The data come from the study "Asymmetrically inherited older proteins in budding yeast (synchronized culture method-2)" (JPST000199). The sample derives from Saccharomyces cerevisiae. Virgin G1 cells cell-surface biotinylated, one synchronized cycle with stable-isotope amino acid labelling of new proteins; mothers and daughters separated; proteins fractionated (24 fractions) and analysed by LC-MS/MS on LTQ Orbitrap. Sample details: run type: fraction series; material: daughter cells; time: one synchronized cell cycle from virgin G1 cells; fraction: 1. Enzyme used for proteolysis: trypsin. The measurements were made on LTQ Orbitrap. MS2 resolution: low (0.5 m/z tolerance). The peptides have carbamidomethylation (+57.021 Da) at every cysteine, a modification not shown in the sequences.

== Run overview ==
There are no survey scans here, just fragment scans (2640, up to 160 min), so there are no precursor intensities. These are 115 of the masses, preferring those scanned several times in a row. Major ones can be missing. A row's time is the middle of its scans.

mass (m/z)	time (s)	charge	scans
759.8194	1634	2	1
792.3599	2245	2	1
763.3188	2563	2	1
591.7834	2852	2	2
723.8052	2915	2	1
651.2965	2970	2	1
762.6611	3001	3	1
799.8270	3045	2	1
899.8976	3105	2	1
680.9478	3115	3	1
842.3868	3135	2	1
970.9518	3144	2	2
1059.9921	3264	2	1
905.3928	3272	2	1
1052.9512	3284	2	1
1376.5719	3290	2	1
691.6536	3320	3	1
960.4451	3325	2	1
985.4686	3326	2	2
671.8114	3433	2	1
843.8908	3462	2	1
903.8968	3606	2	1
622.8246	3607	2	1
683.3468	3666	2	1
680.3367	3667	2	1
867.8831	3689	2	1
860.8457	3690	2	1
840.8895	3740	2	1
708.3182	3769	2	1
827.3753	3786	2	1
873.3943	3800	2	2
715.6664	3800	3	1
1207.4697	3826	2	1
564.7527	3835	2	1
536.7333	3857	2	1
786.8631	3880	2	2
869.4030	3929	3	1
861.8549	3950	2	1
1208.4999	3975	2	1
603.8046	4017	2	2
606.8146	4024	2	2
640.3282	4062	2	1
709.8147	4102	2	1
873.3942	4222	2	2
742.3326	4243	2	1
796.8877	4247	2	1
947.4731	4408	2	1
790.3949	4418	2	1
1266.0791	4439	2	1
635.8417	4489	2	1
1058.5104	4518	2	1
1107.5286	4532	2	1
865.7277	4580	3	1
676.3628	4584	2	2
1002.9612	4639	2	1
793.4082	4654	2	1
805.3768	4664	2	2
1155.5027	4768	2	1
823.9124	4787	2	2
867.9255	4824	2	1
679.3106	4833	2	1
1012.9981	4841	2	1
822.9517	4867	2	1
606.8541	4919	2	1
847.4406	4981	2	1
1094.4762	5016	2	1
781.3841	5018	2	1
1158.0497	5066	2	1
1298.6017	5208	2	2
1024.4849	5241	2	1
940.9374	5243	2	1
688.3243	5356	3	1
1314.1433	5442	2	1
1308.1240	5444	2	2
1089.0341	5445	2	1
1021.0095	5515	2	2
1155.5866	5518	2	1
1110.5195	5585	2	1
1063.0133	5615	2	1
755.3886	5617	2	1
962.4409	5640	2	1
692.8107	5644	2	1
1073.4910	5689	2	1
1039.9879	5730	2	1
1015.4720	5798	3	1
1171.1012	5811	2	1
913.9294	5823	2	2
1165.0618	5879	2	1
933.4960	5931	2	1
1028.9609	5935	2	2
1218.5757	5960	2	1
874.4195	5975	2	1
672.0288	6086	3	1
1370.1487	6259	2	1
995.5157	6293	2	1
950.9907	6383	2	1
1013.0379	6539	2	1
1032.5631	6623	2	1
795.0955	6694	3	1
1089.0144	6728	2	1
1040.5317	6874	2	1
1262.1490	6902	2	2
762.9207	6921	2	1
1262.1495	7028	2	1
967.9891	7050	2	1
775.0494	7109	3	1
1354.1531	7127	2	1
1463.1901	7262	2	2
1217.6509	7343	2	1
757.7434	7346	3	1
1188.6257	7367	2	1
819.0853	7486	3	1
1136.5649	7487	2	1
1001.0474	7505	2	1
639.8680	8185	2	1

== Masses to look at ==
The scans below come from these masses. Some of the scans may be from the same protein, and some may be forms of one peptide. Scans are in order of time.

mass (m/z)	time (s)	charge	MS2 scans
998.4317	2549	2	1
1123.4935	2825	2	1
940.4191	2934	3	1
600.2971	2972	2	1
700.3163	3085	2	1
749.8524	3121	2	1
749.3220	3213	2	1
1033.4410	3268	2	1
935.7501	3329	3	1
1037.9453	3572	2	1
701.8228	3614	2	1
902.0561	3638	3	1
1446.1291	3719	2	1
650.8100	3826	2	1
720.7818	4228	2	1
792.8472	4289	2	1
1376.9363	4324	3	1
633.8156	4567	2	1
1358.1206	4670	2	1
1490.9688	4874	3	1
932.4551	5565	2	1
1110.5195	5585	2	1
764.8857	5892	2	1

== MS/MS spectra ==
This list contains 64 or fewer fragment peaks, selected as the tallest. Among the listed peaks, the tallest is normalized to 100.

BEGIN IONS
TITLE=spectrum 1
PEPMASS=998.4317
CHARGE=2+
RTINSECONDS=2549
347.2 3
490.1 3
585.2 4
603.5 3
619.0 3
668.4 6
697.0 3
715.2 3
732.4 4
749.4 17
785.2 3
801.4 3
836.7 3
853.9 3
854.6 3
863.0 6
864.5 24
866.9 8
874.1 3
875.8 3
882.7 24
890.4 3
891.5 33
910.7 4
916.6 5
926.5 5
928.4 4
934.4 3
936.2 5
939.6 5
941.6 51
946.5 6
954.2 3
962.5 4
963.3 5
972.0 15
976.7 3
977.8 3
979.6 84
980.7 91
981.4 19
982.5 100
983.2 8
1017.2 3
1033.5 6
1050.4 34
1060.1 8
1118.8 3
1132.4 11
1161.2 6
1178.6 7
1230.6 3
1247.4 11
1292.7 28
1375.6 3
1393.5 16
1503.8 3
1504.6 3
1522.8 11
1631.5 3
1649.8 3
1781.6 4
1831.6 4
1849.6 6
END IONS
Top candidate: TIGSDETNQADDCNQTVK
Match probability: 0.99
Alternatives: none found
Source protein: Chromosome transmission fidelity protein 18 (CTF18, P49956)
Identified fragments: 347.2 (y(3)), 585.2 (b(6)-H2O), 732.4 (y(6)-NH3), 749.4 (y(6)), 801.4 (b(8)-NH3), 863.0 (y(15)++), 864.5 (y(7)), 882.7 (y(16)-H2O++), 891.5 (y(16)++), 928.4 (b(9)-H2O), 946.5 (b(9)), 962.5 (y(8)-NH3), 979.6 (y(8)), 1033.5 (y(9)-NH3), 1050.4 (y(9)), 1132.4 (b(11)), 1178.6 (y(10)), 1230.6 (b(12)-NH3), 1247.4 (b(12)), 1292.7 (y(11)), 1375.6 (y(12)-H2O), 1393.5 (y(12)), 1522.8 (y(13)), 1649.8 (b(15)), 1781.6 (y(16)), 1849.6 (b(17))

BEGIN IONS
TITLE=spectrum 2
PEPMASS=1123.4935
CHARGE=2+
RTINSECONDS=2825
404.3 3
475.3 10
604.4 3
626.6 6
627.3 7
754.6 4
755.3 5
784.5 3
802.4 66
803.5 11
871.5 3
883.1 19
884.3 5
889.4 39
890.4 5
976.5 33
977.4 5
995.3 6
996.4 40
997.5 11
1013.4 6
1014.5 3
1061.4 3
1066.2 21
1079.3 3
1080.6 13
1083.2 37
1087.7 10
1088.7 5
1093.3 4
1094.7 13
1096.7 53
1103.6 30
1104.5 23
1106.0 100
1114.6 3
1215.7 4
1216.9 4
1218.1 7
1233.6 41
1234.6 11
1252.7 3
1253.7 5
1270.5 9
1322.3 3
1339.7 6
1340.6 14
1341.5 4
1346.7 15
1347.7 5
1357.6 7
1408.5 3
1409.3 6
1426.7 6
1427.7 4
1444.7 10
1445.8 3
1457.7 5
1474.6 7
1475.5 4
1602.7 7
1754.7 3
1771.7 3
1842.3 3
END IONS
Top candidate: QEEQEQQIEQSSPTEANDR
Match probability: 0.99
Alternatives: none found
Source protein: Adenylate cyclase (CYR1, P08678)
Identified fragments: 404.3 (y(3)), 475.3 (y(4)), 604.4 (y(5)), 627.3 (b(5)-NH3), 755.3 (b(6)-NH3), 784.5 (y(7)-H2O), 802.4 (y(7)), 803.5 (y(7) M+1), 871.5 (y(8)-H2O), 889.4 (y(8)), 890.4 (y(8) M+1), 976.5 (y(9)), 977.4 (y(9) M+1), 996.4 (b(8)-NH3), 997.5 (b(8)-NH3 M+1), 1013.4 (b(8)), 1014.5 (b(8) M+1), 1104.5 (y(10)), 1233.6 (y(11)), 1234.6 (y(11) M+1), 1252.7 (b(10)-H2O), 1253.7 (b(10)-NH3), 1270.5 (b(10)), 1339.7 (b(11)-H2O), 1340.6 (b(11)-NH3), 1341.5 (b(11)-NH3 M+1), 1346.7 (y(12)), 1347.7 (y(12) M+1), 1357.6 (b(11)), 1426.7 (b(12)-H2O), 1444.7 (b(12)), 1445.8 (b(12) M+1), 1457.7 (y(13)-NH3), 1474.6 (y(13)), 1475.5 (y(13) M+1), 1602.7 (y(14)), 1754.7 (b(15)-NH3), 1771.7 (b(15))

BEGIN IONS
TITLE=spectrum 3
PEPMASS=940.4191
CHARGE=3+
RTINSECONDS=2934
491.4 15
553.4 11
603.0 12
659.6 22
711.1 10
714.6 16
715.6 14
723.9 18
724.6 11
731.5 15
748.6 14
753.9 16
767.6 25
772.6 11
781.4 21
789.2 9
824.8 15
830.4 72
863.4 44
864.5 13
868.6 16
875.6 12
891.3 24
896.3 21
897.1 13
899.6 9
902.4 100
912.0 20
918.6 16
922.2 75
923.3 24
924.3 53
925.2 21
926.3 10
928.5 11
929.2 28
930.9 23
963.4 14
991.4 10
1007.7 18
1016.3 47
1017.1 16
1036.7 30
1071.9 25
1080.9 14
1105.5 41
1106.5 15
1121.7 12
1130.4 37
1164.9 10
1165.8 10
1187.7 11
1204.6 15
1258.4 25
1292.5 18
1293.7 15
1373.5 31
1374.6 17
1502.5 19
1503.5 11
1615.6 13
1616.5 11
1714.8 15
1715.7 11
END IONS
Top candidate: DTDNDVEPTRDDEIVNKDQEGEASK
Match probability: 0.99
Alternatives: none found
Source protein: Lon protease homolog, mitochondrial (PIM1, P36775)
Identified fragments: 553.4 (y(10)++), 659.6 (y(12)++), 723.9 (y(13)++), 753.9 (y(20)+++), 781.4 (y(14)++), 789.2 (b(7)), 863.4 (y(8)), 864.5 (y(8) M+1), 868.6 (y(23)+++), 902.4 (y(24)+++), 991.4 (y(9)), 1016.3 (y(18)++), 1036.7 (b(18)++), 1105.5 (y(10)), 1106.5 (y(10) M+1), 1130.4 (y(20)++), 1164.9 (b(20)++), 1187.7 (y(21)++), 1204.6 (y(11)), 1258.4 (b(11) or b(22)++), 1373.5 (b(12)), 1374.6 (b(12) M+1), 1502.5 (b(13)), 1503.5 (b(13) M+1), 1615.6 (b(14)), 1616.5 (b(14) M+1), 1714.8 (b(15)), 1715.7 (b(15) M+1)

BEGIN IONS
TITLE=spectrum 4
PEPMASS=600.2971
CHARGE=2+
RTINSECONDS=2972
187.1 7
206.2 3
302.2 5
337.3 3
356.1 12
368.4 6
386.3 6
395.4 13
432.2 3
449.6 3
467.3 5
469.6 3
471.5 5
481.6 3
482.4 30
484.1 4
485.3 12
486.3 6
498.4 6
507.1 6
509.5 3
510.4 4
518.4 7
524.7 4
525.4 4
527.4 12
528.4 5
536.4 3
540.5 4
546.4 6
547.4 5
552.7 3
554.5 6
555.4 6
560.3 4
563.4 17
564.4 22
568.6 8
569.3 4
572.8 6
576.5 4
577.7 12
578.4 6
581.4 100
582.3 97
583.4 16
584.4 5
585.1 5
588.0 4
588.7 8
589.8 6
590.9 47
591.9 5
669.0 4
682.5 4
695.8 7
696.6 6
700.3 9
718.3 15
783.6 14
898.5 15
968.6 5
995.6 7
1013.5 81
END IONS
Top candidate: SVDDSDVSTLR[Label:13C(6)]
Match probability: 0.99
Alternatives: none found
Source protein: Glycerophosphocholine phosphodiesterase GDE1 (GDE1, Q02979)
Identified fragments: 187.1 (b(2)), 302.2 (b(3)), 395.4 (y(3)), 482.4 (y(4)), 563.4 (y(5)-H2O), 564.4 (y(5)-NH3), 581.4 (y(5)), 590.9 (precursor-H2O++), 700.3 (b(7)-H2O), 718.3 (b(7)), 783.6 (y(7)), 898.5 (y(8)), 995.6 (y(9)-H2O), 1013.5 (y(9))

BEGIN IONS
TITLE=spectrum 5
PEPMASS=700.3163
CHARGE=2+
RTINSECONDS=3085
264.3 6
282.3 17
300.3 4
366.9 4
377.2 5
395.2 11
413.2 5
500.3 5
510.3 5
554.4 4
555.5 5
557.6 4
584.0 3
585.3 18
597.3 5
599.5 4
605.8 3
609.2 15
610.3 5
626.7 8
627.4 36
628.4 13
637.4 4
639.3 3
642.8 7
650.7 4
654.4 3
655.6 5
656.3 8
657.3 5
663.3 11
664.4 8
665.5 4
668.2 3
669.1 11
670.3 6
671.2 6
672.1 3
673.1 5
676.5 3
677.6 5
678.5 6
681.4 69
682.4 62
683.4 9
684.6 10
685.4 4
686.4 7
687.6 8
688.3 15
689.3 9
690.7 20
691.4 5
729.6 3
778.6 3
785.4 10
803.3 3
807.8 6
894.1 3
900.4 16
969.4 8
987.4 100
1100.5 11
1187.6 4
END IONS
Top candidate: DPSISDSTSYAEK
Match probability: 0.99
Alternatives: none found
Source protein: Protein SFK1 (SFK1, P35735)
Identified fragments: 282.3 (b(3)-H2O), 300.3 (b(3)), 395.2 (b(4)-H2O), 413.2 (b(4)), 500.3 (b(5)), 510.3 (y(4)), 585.3 (y(11)-H2O++), 642.8 (y(12)++), 681.4 (y(6)-NH3), 691.4 (precursor-H2O++), 785.4 (y(7)), 803.3 (b(8)), 900.4 (y(8)), 969.4 (y(9)-H2O), 987.4 (y(9)), 1100.5 (y(10)), 1187.6 (y(11))

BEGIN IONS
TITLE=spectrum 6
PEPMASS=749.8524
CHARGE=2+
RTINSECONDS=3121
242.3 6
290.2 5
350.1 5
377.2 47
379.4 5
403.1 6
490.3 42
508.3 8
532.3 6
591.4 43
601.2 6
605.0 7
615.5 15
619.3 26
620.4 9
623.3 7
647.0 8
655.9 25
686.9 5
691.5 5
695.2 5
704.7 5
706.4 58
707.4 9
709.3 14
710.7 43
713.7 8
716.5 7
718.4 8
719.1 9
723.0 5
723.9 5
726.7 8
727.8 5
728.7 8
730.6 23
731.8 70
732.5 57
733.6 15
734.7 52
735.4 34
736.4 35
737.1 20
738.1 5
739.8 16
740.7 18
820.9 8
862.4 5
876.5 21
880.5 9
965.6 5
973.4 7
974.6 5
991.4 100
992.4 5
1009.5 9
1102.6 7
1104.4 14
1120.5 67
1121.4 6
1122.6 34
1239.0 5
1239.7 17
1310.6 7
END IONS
Top candidate: no peptide assigned

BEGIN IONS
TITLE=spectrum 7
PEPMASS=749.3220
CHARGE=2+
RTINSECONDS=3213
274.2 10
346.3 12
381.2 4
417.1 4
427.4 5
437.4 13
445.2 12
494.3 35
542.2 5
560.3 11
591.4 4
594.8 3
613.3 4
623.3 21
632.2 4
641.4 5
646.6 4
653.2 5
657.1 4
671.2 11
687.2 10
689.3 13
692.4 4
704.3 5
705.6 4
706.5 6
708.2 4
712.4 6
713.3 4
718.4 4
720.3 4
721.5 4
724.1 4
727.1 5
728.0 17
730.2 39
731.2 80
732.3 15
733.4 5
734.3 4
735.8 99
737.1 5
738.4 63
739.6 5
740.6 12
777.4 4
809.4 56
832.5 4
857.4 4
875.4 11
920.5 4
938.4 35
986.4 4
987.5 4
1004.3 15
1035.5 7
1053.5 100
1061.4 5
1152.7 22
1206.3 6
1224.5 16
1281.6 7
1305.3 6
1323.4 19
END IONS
Top candidate: TDEVDEADEGYVR
Match probability: 0.99
Alternatives: none found
Source protein: Transcription factor BYE1 (BYE1, P36106)
Identified fragments: 274.2 (y(2)), 346.3 (b(3)), 437.4 (y(3)), 445.2 (b(4)), 494.3 (y(4)), 542.2 (b(5)-H2O), 560.3 (b(5)), 623.3 (y(5)), 641.4 (y(11)++), 671.2 (b(6)-H2O), 689.3 (b(6)), 720.3 (y(6)-H2O), 738.4 (y(6)), 739.6 (y(6) M+1), 740.6 (precursor-H2O++), 809.4 (y(7)), 857.4 (b(8)-H2O), 875.4 (b(8)), 920.5 (y(8)-H2O), 938.4 (y(8)), 986.4 (b(9)-H2O), 1004.3 (b(9)), 1035.5 (y(9)-H2O), 1053.5 (y(9)), 1061.4 (b(10)), 1152.7 (y(10)), 1224.5 (b(11)), 1281.6 (y(11)), 1323.4 (b(12))

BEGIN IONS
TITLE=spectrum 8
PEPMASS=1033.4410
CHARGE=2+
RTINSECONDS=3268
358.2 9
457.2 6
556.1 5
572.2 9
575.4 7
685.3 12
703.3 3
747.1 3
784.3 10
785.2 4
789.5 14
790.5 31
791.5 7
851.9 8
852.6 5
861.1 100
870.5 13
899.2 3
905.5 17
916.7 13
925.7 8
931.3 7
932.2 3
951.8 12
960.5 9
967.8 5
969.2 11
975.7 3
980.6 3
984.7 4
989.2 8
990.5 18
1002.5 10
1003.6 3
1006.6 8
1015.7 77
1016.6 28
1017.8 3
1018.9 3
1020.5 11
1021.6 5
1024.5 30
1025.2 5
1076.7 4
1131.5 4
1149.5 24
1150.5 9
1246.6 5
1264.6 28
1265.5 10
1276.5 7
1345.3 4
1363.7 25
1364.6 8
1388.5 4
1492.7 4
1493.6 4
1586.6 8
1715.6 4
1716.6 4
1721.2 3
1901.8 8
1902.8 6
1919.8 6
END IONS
Top candidate: ESEPMEVDEDDSKIEADK
Match probability: 0.99
Alternatives: none found
Source protein: Heat shock protein STI1 (STI1, P15705)
Identified fragments: 575.4 (y(5)), 685.3 (b(6)-H2O), 703.3 (b(6)), 747.1 (y(13)++), 784.3 (b(7)-H2O), 785.2 (b(7)-H2O M+1), 790.5 (y(7)), 791.5 (y(7) M+1), 851.9 (y(15)-H2O++), 861.1 (y(15)++), 905.5 (y(8)), 916.7 (y(16)-H2O++), 925.7 (y(16)++), 969.2 (y(17)++), 1002.5 (y(9)-H2O), 1003.6 (y(9)-H2O M+1), 1020.5 (y(9)), 1021.6 (y(9) M+1), 1024.5 (precursor-H2O++), 1131.5 (y(10)-H2O), 1149.5 (y(10)), 1150.5 (y(10) M+1), 1246.6 (y(11)-H2O), 1264.6 (y(11)), 1265.5 (y(11) M+1), 1276.5 (b(11)), 1363.7 (y(12)), 1364.6 (y(12) M+1), 1492.7 (y(13)), 1493.6 (y(13) M+1), 1586.6 (b(14)-H2O), 1715.6 (b(15)-H2O), 1716.6 (b(15)-NH3), 1901.8 (b(17)-H2O), 1919.8 (b(17))

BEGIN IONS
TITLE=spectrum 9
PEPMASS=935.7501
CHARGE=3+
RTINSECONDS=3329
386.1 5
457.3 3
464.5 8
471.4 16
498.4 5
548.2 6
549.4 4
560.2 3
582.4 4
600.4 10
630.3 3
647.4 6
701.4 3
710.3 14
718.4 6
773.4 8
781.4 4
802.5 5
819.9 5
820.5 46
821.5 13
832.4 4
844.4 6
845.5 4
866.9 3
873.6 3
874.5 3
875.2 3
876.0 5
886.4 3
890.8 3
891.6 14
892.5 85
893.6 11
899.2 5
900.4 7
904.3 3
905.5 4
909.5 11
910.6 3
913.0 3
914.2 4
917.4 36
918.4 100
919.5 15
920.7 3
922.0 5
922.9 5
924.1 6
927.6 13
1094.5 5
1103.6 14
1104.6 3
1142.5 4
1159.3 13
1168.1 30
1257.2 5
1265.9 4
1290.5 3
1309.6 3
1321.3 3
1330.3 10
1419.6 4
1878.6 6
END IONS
Top candidate: FIDNAREEEDAEEDSQPTEEPVQK
Match probability: 0.90
Alternatives: none found
Source protein: Box C/D snoRNA protein 1 (BCD1, P38772)
Identified fragments: 464.5 (y(8)++), 471.4 (y(4)), 582.4 (y(5)-H2O), 600.4 (y(5)), 701.4 (b(12)-H2O++), 710.3 (b(12)++), 832.4 (b(14)++), 866.9 (b(15)-H2O++), 876.0 (b(15)++), 909.5 (y(8)-H2O), 910.6 (y(8)-H2O M+1), 927.6 (y(8)), 1094.5 (b(19)-H2O++), 1103.6 (b(19)++), 1142.5 (y(10)), 1168.1 (b(20)++), 1257.2 (b(22)-H2O++), 1290.5 (b(11)), 1330.3 (b(23)++), 1419.6 (b(12)), 1878.6 (b(16))

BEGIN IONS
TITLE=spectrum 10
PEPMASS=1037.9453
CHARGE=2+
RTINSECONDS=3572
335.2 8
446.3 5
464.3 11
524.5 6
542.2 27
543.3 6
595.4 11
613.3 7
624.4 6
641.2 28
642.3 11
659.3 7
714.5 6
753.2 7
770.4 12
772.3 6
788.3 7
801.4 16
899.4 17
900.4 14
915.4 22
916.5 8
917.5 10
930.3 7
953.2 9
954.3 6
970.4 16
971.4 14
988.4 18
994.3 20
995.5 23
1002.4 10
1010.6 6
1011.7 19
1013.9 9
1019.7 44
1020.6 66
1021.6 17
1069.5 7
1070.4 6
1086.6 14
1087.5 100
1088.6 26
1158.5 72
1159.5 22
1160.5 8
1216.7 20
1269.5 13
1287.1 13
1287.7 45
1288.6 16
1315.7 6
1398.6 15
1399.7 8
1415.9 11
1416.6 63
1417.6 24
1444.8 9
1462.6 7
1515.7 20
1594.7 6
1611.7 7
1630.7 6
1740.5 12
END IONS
Top candidate: ESNNDVEEAGDNSLMESTK[Label:13C(6)]
Match probability: 0.99
Alternatives: none found
Source protein: Bypass of stop codon protein 6 (BSC6, Q08280)
Identified fragments: 542.2 (b(5)-H2O), 641.2 (b(6)-H2O), 659.3 (b(6)), 714.5 (y(6)), 788.3 (b(7)), 801.4 (y(7)), 899.4 (b(8)-H2O), 915.4 (y(8)), 916.5 (y(8) M+1), 917.5 (b(8)), 970.4 (b(9)-H2O), 988.4 (b(9)), 1069.5 (y(10)-H2O), 1087.5 (y(10)), 1088.6 (y(10) M+1), 1158.5 (y(11)), 1159.5 (y(11) M+1), 1269.5 (y(12)-H2O), 1287.7 (y(12)), 1288.6 (y(12) M+1), 1398.6 (y(13)-H2O), 1399.7 (y(13)-H2O M+1), 1416.6 (y(13)), 1417.6 (y(13) M+1), 1515.7 (y(14)), 1630.7 (y(15))

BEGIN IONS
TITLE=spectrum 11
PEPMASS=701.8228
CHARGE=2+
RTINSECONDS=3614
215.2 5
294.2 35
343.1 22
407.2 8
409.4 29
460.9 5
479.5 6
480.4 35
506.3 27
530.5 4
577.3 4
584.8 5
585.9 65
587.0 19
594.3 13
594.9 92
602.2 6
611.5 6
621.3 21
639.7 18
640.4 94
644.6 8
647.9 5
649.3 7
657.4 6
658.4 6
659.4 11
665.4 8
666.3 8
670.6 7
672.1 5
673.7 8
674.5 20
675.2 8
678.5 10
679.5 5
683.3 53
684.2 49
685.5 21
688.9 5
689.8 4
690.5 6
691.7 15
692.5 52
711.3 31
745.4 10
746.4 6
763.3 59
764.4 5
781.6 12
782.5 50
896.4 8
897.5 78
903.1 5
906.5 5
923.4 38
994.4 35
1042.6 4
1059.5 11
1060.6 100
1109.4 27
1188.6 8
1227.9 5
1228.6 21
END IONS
Top candidate: DVQYDAACADLR[Label:13C(6)]
Match probability: 0.99
Alternatives: none found
Source protein: A-factor-processing enzyme (STE23, Q06010)
Identified fragments: 215.2 (b(2)), 294.2 (y(2)), 343.1 (b(3)), 409.4 (y(3)), 480.4 (y(4)), 506.3 (b(4)), 594.9 (y(10)++), 621.3 (b(5)), 640.4 (y(5)), 644.6 (y(11)++), 675.2 (b(6)-NH3), 711.3 (y(6)), 745.4 (b(7)-H2O), 763.3 (b(7)), 782.5 (y(7)), 897.5 (y(8)), 906.5 (b(8)-NH3), 923.4 (b(8)), 994.4 (b(9)), 1042.6 (y(9)-H2O), 1060.6 (y(9)), 1109.4 (b(10)), 1188.6 (y(10))

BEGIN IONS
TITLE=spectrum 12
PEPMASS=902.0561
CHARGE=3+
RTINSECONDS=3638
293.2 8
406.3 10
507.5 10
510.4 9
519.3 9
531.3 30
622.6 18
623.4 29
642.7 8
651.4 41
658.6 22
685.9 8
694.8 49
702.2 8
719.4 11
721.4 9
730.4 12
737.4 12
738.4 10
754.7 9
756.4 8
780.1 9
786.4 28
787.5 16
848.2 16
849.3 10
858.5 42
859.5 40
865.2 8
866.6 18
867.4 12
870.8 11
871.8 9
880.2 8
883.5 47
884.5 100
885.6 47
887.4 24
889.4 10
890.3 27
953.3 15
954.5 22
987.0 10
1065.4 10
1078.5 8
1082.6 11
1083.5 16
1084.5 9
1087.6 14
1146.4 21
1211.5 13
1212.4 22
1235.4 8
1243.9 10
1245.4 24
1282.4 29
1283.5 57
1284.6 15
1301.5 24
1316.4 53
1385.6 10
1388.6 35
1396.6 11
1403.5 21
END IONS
Top candidate: MPEDTTDVEQVASPNDNESNPSEAK
Match probability: 0.90
Alternatives: none found
Source protein: Chitin biosynthesis protein CHS5 (CHS5, Q12114)
Identified fragments: 531.3 (y(5)), 651.4 (y(12)++), 658.6 (b(12)++), 685.9 (y(13)-H2O++), 694.8 (y(13)++), 702.2 (b(13)++), 730.4 (y(14)++), 780.1 (y(15)++), 889.4 (b(8)), 987.0 (b(18)++), 1078.5 (b(20)-H2O++), 1087.6 (b(20)++), 1146.4 (b(10)), 1243.9 (b(23)++), 1245.4 (b(11)), 1301.5 (y(12)), 1316.4 (b(12)), 1385.6 (b(13)-H2O), 1388.6 (y(13)), 1403.5 (b(13))

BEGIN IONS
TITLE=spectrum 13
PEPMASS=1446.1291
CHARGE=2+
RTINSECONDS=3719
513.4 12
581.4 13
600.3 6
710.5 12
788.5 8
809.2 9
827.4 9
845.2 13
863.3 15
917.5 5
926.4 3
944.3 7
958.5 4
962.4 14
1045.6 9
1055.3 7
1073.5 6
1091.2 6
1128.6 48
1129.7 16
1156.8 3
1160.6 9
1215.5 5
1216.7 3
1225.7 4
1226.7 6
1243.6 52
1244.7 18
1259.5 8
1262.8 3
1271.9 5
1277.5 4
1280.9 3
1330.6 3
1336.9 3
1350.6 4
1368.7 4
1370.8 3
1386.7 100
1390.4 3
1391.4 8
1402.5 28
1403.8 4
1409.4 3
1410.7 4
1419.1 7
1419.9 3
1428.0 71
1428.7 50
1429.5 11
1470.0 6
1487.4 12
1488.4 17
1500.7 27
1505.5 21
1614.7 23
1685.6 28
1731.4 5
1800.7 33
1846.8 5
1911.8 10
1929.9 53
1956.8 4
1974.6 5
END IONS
Top candidate: DTDTETTVVEDANNPEDQESTSPATPK
Match probability: 0.99
Alternatives: none found
Source protein: Lon protease homolog, mitochondrial (PIM1, P36775)
Identified fragments: 513.4 (y(5)), 600.3 (y(6)), 788.5 (y(8)), 845.2 (b(8)-H2O), 863.3 (b(8)), 917.5 (y(9)), 944.3 (b(9)-H2O), 962.4 (b(9)), 1045.6 (y(10)), 1073.5 (b(10)-H2O), 1160.6 (y(11)), 1259.5 (b(12)-H2O), 1277.5 (b(12)), 1368.7 (y(13)-H2O), 1386.7 (y(13)), 1391.4 (b(13)), 1487.4 (b(14)-H2O), 1488.4 (b(14)-NH3), 1500.7 (y(14)), 1505.5 (b(14)), 1614.7 (y(15)), 1685.6 (y(16)), 1800.7 (y(17)), 1846.8 (b(17)), 1911.8 (y(18)-H2O), 1929.9 (y(18)), 1956.8 (b(18)-H2O), 1974.6 (b(18))

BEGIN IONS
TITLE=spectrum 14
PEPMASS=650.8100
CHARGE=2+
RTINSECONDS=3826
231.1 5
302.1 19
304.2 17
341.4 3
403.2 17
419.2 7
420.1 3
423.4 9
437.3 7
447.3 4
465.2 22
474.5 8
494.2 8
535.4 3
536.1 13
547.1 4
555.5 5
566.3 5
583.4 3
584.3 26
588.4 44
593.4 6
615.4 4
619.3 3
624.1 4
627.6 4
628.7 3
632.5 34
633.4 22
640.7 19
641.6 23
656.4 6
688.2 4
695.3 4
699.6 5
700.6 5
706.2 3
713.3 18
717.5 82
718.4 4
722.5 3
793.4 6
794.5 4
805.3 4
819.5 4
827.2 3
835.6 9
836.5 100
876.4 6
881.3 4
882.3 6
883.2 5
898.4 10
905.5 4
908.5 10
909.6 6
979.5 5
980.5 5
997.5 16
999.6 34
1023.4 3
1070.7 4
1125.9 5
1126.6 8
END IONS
Top candidate: no reliable match

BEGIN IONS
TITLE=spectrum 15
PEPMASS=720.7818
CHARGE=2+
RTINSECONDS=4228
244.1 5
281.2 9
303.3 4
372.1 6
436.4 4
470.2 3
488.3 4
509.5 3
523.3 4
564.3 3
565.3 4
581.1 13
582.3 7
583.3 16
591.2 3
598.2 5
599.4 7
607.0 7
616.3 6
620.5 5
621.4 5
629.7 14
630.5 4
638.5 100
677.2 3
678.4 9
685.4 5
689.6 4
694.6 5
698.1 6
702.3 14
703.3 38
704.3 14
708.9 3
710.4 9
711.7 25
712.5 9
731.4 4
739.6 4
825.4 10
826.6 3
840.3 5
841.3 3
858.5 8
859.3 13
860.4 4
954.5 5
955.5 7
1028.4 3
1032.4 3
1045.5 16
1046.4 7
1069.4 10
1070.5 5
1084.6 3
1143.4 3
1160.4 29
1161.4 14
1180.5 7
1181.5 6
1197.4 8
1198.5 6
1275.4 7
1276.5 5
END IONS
Top candidate: NEQDEDKWDDF
Match probability: 0.99
Alternatives: none found
Source protein: ADP-ribosylation factor GTPase-activating protein GCS1 (GCS1, P35197)
Identified fragments: 244.1 (b(2)), 281.2 (y(2)), 372.1 (b(3)), 470.2 (b(4)-NH3), 564.3 (y(4)-H2O), 581.1 (b(9)++), 598.2 (b(5)-H2O), 616.3 (b(5)), 638.5 (b(10)++), 703.3 (a(6)), 710.4 (y(5)), 711.7 (precursor-H2O++), 731.4 (b(6)), 825.4 (y(6)), 859.3 (b(7)), 860.4 (b(7) M+1), 954.5 (y(7)), 1028.4 (b(8)-NH3), 1045.5 (b(8)), 1046.4 (b(8) M+1), 1069.4 (y(8)), 1070.5 (y(8) M+1), 1143.4 (b(9)-NH3), 1160.4 (b(9)), 1161.4 (b(9) M+1), 1180.5 (y(9)-NH3), 1181.5 (y(9)-NH3 M+1), 1197.4 (y(9)), 1198.5 (y(9) M+1), 1275.4 (b(10)), 1276.5 (b(10) M+1)

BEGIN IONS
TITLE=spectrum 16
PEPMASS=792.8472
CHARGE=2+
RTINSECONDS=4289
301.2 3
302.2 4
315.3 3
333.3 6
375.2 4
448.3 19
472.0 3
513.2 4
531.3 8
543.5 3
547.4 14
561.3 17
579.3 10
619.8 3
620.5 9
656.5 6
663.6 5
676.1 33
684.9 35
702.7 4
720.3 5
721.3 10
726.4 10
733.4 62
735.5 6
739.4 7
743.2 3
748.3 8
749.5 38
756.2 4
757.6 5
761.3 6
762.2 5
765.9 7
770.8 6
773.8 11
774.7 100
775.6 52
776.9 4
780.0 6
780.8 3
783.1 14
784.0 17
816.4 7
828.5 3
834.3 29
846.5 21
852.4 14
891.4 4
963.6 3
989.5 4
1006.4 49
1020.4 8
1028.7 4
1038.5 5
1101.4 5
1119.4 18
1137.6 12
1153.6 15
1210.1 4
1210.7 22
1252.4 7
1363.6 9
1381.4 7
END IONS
Top candidate: DTGTGFCIGEVDEGK
Match probability: 0.99
Alternatives: none found
Source protein: Serine/threonine-protein phosphatase 4 regulatory subunit 3 (PSY2, P40164)
Identified fragments: 315.3 (y(3)-H2O), 333.3 (y(3)), 375.2 (b(4)), 448.3 (y(4)), 547.4 (y(5)), 561.3 (b(6)-H2O), 579.3 (b(6)), 656.5 (y(12)++), 676.1 (y(13)-H2O++ or y(6)), 684.9 (y(13)++), 721.3 (b(7)-H2O), 726.4 (y(14)-H2O++), 733.4 (y(7)), 735.5 (y(14)++), 739.4 (b(7)), 784.0 (precursor-H2O++), 828.5 (y(8)-H2O), 834.3 (b(8)-H2O), 846.5 (y(8)), 852.4 (b(8)), 891.4 (b(9)-H2O), 989.5 (y(9)-NH3), 1006.4 (y(9)), 1020.4 (b(10)-H2O), 1038.5 (b(10)), 1119.4 (b(11)-H2O), 1137.6 (b(11)), 1153.6 (y(10)), 1210.7 (y(11)), 1363.6 (b(13)-H2O)

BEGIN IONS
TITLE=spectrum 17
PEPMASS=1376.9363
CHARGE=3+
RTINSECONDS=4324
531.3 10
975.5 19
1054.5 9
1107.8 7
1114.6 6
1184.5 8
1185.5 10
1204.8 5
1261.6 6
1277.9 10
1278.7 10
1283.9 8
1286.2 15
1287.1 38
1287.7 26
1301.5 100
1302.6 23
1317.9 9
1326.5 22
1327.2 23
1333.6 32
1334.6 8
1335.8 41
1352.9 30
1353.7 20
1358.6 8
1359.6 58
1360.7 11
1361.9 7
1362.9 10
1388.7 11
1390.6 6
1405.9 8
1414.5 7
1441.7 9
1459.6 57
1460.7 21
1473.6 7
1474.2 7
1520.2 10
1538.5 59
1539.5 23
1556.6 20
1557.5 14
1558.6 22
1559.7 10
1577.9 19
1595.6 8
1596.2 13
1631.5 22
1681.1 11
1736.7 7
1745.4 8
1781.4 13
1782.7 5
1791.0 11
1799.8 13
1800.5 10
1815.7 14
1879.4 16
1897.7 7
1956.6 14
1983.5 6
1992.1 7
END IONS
Compared with scan 12, this peptide measures about 1424.64 Da heavier. The peaks in common include scan 12's y(5), y(12) and y(13). Shifted by that mass, divided by the ion's charge: scan 12's b(13)++ to 1414.5 (b(26)++ here), b(20)++ to 1799.8 (b(33)++ here), b(23)++ to 1956.6 (b(36)++ here).
Top candidate: ENEPVAEVADENKMPEDTTDVEQVASPNDNESNPSEAK
Match probability: 0.99
Alternatives: none found
Source protein: Chitin biosynthesis protein CHS5 (CHS5, Q12114)
Identified fragments: 531.3 (y(5)), 975.5 (y(9)), 1054.5 (b(10)), 1286.2 (b(23)++), 1287.1 (y(24)++), 1301.5 (y(12)), 1302.6 (y(12) M+1), 1326.5 (b(24)-H2O++), 1333.6 (y(37)+++), 1335.8 (b(24)++), 1352.9 (y(25)++), 1388.7 (y(13)), 1414.5 (b(26)++), 1459.6 (y(14)), 1460.7 (y(14) M+1), 1473.6 (y(27)++), 1520.2 (b(28)++), 1538.5 (y(28)++ or b(14)-H2O), 1556.6 (b(14)), 1557.5 (b(14) M+1), 1558.6 (y(15)), 1559.7 (y(15) M+1), 1577.9 (b(29)++), 1595.6 (y(29)++), 1631.5 (y(30)++), 1681.1 (y(31)++), 1745.4 (y(32)++), 1782.7 (b(16)), 1799.8 (b(33)++), 1815.7 (y(17)), 1897.7 (b(17)), 1956.6 (b(36)++)

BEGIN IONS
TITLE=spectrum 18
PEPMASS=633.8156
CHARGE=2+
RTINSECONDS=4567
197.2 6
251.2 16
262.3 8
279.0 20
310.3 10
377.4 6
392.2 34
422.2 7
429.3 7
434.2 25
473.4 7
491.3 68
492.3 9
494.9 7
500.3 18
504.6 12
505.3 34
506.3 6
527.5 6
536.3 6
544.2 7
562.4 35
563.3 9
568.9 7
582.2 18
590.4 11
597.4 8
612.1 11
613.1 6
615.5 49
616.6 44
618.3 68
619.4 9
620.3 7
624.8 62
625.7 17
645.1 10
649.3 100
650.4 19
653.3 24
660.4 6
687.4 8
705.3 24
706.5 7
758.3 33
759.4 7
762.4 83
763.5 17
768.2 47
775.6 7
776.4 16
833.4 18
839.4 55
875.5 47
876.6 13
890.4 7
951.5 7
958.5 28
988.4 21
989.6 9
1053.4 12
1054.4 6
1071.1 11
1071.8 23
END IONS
Top candidate: DYLLLSAGGDDK
Match probability: 0.99
Alternatives: none found
Source protein: tRNA (guanine-N(7)-)-methyltransferase non-catalytic subunit TRM82 (TRM82, Q03774)
Identified fragments: 251.2 (a(2)), 262.3 (y(2)), 279.0 (b(2)), 377.4 (y(3)), 392.2 (b(3)), 429.3 (y(9)-H2O++), 434.2 (y(4)), 491.3 (y(5)), 492.3 (y(5) M+1), 494.9 (y(10)++), 505.3 (b(4)), 506.3 (b(4) M+1), 544.2 (y(6)-H2O), 562.4 (y(6)), 563.3 (y(6) M+1), 590.4 (a(5)), 618.3 (b(5)), 619.4 (b(5) M+1), 624.8 (precursor-H2O++), 649.3 (y(7)), 650.4 (y(7) M+1), 687.4 (b(6)-H2O), 705.3 (b(6)), 762.4 (y(8)), 763.5 (y(8) M+1), 776.4 (b(7)), 833.4 (b(8)), 875.5 (y(9)), 876.6 (y(9) M+1), 890.4 (b(9))

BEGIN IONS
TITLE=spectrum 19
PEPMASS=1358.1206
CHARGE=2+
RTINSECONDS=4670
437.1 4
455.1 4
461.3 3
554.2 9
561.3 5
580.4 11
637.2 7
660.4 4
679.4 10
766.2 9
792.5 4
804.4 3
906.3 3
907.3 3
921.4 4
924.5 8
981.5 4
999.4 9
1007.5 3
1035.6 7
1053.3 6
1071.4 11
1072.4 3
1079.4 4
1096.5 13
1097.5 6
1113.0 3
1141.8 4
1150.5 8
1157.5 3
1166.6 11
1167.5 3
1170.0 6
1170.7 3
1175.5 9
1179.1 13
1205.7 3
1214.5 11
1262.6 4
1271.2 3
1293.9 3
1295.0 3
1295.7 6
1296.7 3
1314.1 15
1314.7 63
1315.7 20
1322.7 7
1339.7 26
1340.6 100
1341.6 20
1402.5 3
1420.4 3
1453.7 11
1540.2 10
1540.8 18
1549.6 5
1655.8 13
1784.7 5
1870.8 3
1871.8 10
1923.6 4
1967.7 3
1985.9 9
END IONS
Top candidate: SSIAGGEGANSEDSGTEMNEIVLQADK[Label:13C(6)]
Match probability: 0.99
Alternatives: none found
Source protein: Protein phosphatase PP2A regulatory subunit B (CDC55, Q00362)
Identified fragments: 580.4 (y(5)), 679.4 (y(6)), 792.5 (y(7)), 921.4 (y(8)), 1035.6 (y(9)), 1113.0 (y(21)-H2O++), 1150.5 (y(22)++), 1157.5 (b(13)-H2O), 1166.6 (y(10)), 1167.5 (y(10) M+1), 1170.0 (y(23)-H2O++), 1175.5 (b(13)), 1179.1 (y(23)++), 1205.7 (y(24)-H2O++), 1214.5 (y(24)++), 1271.2 (y(25)++), 1295.7 (y(11)), 1296.7 (y(11) M+1), 1314.7 (y(26)++), 1402.5 (b(16)-H2O), 1453.7 (y(13)), 1540.8 (y(14)), 1549.6 (b(17)), 1655.8 (y(15)), 1871.8 (y(17)), 1985.9 (y(18))

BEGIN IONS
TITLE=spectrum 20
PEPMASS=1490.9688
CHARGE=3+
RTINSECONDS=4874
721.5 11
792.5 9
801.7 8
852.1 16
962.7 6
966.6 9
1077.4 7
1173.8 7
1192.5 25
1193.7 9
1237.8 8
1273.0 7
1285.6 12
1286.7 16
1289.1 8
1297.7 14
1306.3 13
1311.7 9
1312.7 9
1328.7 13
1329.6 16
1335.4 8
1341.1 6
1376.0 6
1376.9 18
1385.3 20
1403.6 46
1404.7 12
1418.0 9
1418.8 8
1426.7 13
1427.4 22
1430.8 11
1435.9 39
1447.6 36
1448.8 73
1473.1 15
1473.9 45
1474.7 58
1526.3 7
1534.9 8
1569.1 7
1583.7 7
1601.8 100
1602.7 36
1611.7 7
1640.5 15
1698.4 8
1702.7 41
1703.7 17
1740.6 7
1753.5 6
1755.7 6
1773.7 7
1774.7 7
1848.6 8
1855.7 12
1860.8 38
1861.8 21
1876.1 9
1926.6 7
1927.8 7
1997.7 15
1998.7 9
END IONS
Top candidate: KNQQNYWDEEFEEDAAQNEEISATPTPNPESSAGADDTSR
Match probability: 0.99
Alternatives: none found
Source protein: Eukaryotic translation initiation factor 5B (FUN12, P39730)
Identified fragments: 721.5 (y(7)), 792.5 (y(8) or y(16)-H2O++), 852.1 (y(17)++), 966.6 (y(10)), 1173.8 (y(23)++), 1192.5 (y(12)), 1193.7 (y(12) M+1), 1237.8 (y(24)++), 1273.0 (y(25)++), 1306.3 (b(21)++), 1335.4 (b(10)), 1376.0 (b(23)-H2O++), 1385.3 (b(23)++), 1403.6 (y(14)), 1404.7 (y(14) M+1), 1426.7 (b(24)-H2O++), 1430.8 (y(28)++), 1435.9 (b(24)++), 1534.9 (b(26)++), 1601.8 (y(16)), 1602.7 (y(16) M+1), 1611.7 (b(12)), 1640.5 (b(28)++), 1702.7 (y(17)), 1703.7 (y(17) M+1), 1740.6 (b(13)), 1753.5 (b(30)++), 1773.7 (y(18)), 1774.7 (y(18) M+1), 1848.6 (y(34)++), 1855.7 (b(14)), 1860.8 (y(19)), 1861.8 (y(19) M+1), 1876.1 (b(33)++), 1926.6 (b(15)), 1927.8 (b(15) M+1), 1997.7 (b(16)), 1998.7 (b(16) M+1)

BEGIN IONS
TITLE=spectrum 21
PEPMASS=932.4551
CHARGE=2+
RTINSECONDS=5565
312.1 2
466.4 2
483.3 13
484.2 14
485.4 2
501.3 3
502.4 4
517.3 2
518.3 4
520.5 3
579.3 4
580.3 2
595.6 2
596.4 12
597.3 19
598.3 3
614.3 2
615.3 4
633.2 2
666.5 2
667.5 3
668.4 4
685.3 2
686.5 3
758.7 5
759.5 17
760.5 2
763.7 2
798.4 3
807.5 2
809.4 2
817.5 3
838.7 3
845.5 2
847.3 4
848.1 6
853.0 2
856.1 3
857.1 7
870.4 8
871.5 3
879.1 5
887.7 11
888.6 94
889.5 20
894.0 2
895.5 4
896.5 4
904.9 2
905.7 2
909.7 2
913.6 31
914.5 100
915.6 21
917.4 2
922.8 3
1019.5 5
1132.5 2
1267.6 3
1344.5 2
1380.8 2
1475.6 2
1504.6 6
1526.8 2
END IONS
Top candidate: LDVDTSTIEQELMQNK
Match probability: 0.90
Alternatives: none found
Source protein: DNA replication licensing factor MCM4 (MCM4, P30665)
Identified fragments: 615.3 (y(5)-H2O), 633.2 (y(5)), 817.5 (a(8)), 845.5 (b(8)), 1019.5 (y(8)), 1132.5 (y(9)), 1344.5 (b(12)), 1475.6 (b(13))

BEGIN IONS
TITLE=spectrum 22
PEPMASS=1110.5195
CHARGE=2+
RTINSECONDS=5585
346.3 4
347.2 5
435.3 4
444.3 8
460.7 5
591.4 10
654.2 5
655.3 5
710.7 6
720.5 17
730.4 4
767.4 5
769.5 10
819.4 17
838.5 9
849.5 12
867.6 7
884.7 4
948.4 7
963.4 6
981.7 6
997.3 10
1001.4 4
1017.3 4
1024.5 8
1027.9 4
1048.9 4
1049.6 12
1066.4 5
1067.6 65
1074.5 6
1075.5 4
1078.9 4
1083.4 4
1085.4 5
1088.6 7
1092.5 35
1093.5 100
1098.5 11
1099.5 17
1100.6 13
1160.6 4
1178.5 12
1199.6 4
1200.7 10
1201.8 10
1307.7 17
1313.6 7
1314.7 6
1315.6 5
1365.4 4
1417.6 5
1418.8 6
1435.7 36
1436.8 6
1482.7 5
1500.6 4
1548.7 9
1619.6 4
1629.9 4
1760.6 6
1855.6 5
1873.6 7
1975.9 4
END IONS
Top candidate: EELNDAIQEETEVEMLTAR
Match probability: 0.99
Alternatives: none found
Source protein: MEMO1 family protein MHO1 (MHO1, P47085)
Identified fragments: 347.2 (y(3)), 591.4 (y(5)), 720.5 (y(6)), 767.4 (b(7)-H2O), 819.4 (y(7)), 948.4 (y(8)), 981.7 (y(17)++), 1024.5 (b(9)-H2O), 1049.6 (y(9)), 1160.6 (y(10)-H2O), 1178.5 (y(10)), 1307.7 (y(11)), 1417.6 (y(12)-H2O), 1435.7 (y(12)), 1436.8 (y(12) M+1), 1482.7 (b(13)-H2O), 1500.6 (b(13)), 1548.7 (y(13)), 1629.9 (b(14)), 1760.6 (b(15)), 1873.6 (b(16))

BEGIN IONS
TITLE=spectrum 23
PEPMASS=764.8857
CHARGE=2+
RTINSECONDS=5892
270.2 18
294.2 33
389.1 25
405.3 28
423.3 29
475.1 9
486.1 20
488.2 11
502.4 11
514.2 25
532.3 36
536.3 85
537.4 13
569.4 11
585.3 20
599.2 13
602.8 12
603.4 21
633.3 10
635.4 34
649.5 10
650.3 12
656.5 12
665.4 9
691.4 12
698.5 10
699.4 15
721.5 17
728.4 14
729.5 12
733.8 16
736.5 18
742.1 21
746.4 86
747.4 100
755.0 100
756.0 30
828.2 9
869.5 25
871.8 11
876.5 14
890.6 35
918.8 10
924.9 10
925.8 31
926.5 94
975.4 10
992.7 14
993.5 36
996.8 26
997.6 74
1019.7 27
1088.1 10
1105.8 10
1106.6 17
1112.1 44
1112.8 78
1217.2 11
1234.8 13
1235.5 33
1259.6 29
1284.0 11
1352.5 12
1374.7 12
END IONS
Top candidate: GPDFDAGDLVIEFK[Label:13C(6)]
Match probability: 0.99
Alternatives: none found
Source protein: DnaJ-related protein SCJ1 (SCJ1, P25303)
Identified fragments: 270.2 (b(3)), 514.2 (b(5)-H2O), 532.3 (b(5)), 585.3 (b(6)-H2O), 736.5 (y(6)-H2O or y(13)++), 869.5 (y(7)), 926.5 (y(8)), 997.6 (y(9)), 1112.8 (y(10)), 1259.6 (y(11)), 1374.7 (y(12))

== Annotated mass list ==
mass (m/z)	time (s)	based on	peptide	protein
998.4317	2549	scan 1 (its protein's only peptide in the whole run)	TIGSDETNQADDCNQTVK	CTF18 (rests on one peptide)
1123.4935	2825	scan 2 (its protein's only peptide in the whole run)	QEEQEQQIEQSSPTEANDR	CYR1 (rests on one peptide)
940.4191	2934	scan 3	DTDNDVEPTRDDEIVNKDQEGEASK	PIM1
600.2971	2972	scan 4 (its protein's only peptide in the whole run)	SVDDSDVSTLR[Label:13C(6)]	GDE1 (rests on one peptide)
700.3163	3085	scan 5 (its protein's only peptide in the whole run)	DPSISDSTSYAEK	SFK1 (rests on one peptide)
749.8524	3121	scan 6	unassigned	-
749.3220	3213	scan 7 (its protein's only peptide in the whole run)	TDEVDEADEGYVR	BYE1 (rests on one peptide)
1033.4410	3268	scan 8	ESEPMEVDEDDSKIEADK	STI1
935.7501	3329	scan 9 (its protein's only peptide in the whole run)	FIDNAREEEDAEEDSQPTEEPVQK	BCD1 (rests on one peptide)
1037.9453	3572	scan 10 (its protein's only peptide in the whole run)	ESNNDVEEAGDNSLMESTK[Label:13C(6)]	BSC6 (rests on one peptide)
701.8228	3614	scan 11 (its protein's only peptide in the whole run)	DVQYDAACADLR[Label:13C(6)]	STE23 (rests on one peptide)
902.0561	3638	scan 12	MPEDTTDVEQVASPNDNESNPSEAK	CHS5
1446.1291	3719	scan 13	DTDTETTVVEDANNPEDQESTSPATPK	PIM1
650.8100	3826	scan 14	unassigned	-
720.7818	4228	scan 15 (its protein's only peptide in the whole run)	NEQDEDKWDDF	GCS1 (rests on one peptide)
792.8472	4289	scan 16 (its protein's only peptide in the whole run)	DTGTGFCIGEVDEGK	PSY2 (rests on one peptide)
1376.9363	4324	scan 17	ENEPVAEVADENKMPEDTTDVEQVASPNDNESNPSEAK	CHS5
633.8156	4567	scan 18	DYLLLSAGGDDK	TRM82
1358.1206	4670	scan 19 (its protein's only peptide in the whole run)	SSIAGGEGANSEDSGTEMNEIVLQADK[Label:13C(6)]	CDC55 (rests on one peptide)
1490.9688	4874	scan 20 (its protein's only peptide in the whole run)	KNQQNYWDEEFEEDAAQNEEISATPTPNPESSAGADDTSR	FUN12 (rests on one peptide)
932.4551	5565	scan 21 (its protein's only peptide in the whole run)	LDVDTSTIEQELMQNK	MCM4 (rests on one peptide)
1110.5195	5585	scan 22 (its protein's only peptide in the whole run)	EELNDAIQEETEVEMLTAR	MHO1 (rests on one peptide)
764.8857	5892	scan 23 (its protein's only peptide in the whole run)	GPDFDAGDLVIEFK[Label:13C(6)]	SCJ1 (rests on one peptide)

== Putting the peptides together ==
- Scans 3 and 13: 2 peptides of Lon protease homolog, mitochondrial (PIM1, P36775). These scans cover residues 119-143 and 299-325 of its 1133 residues.
- Scans 12 and 17: 2 peptides of Chitin biosynthesis protein CHS5 (CHS5, Q12114). These scans cover residues 287-324 of its 671 residues.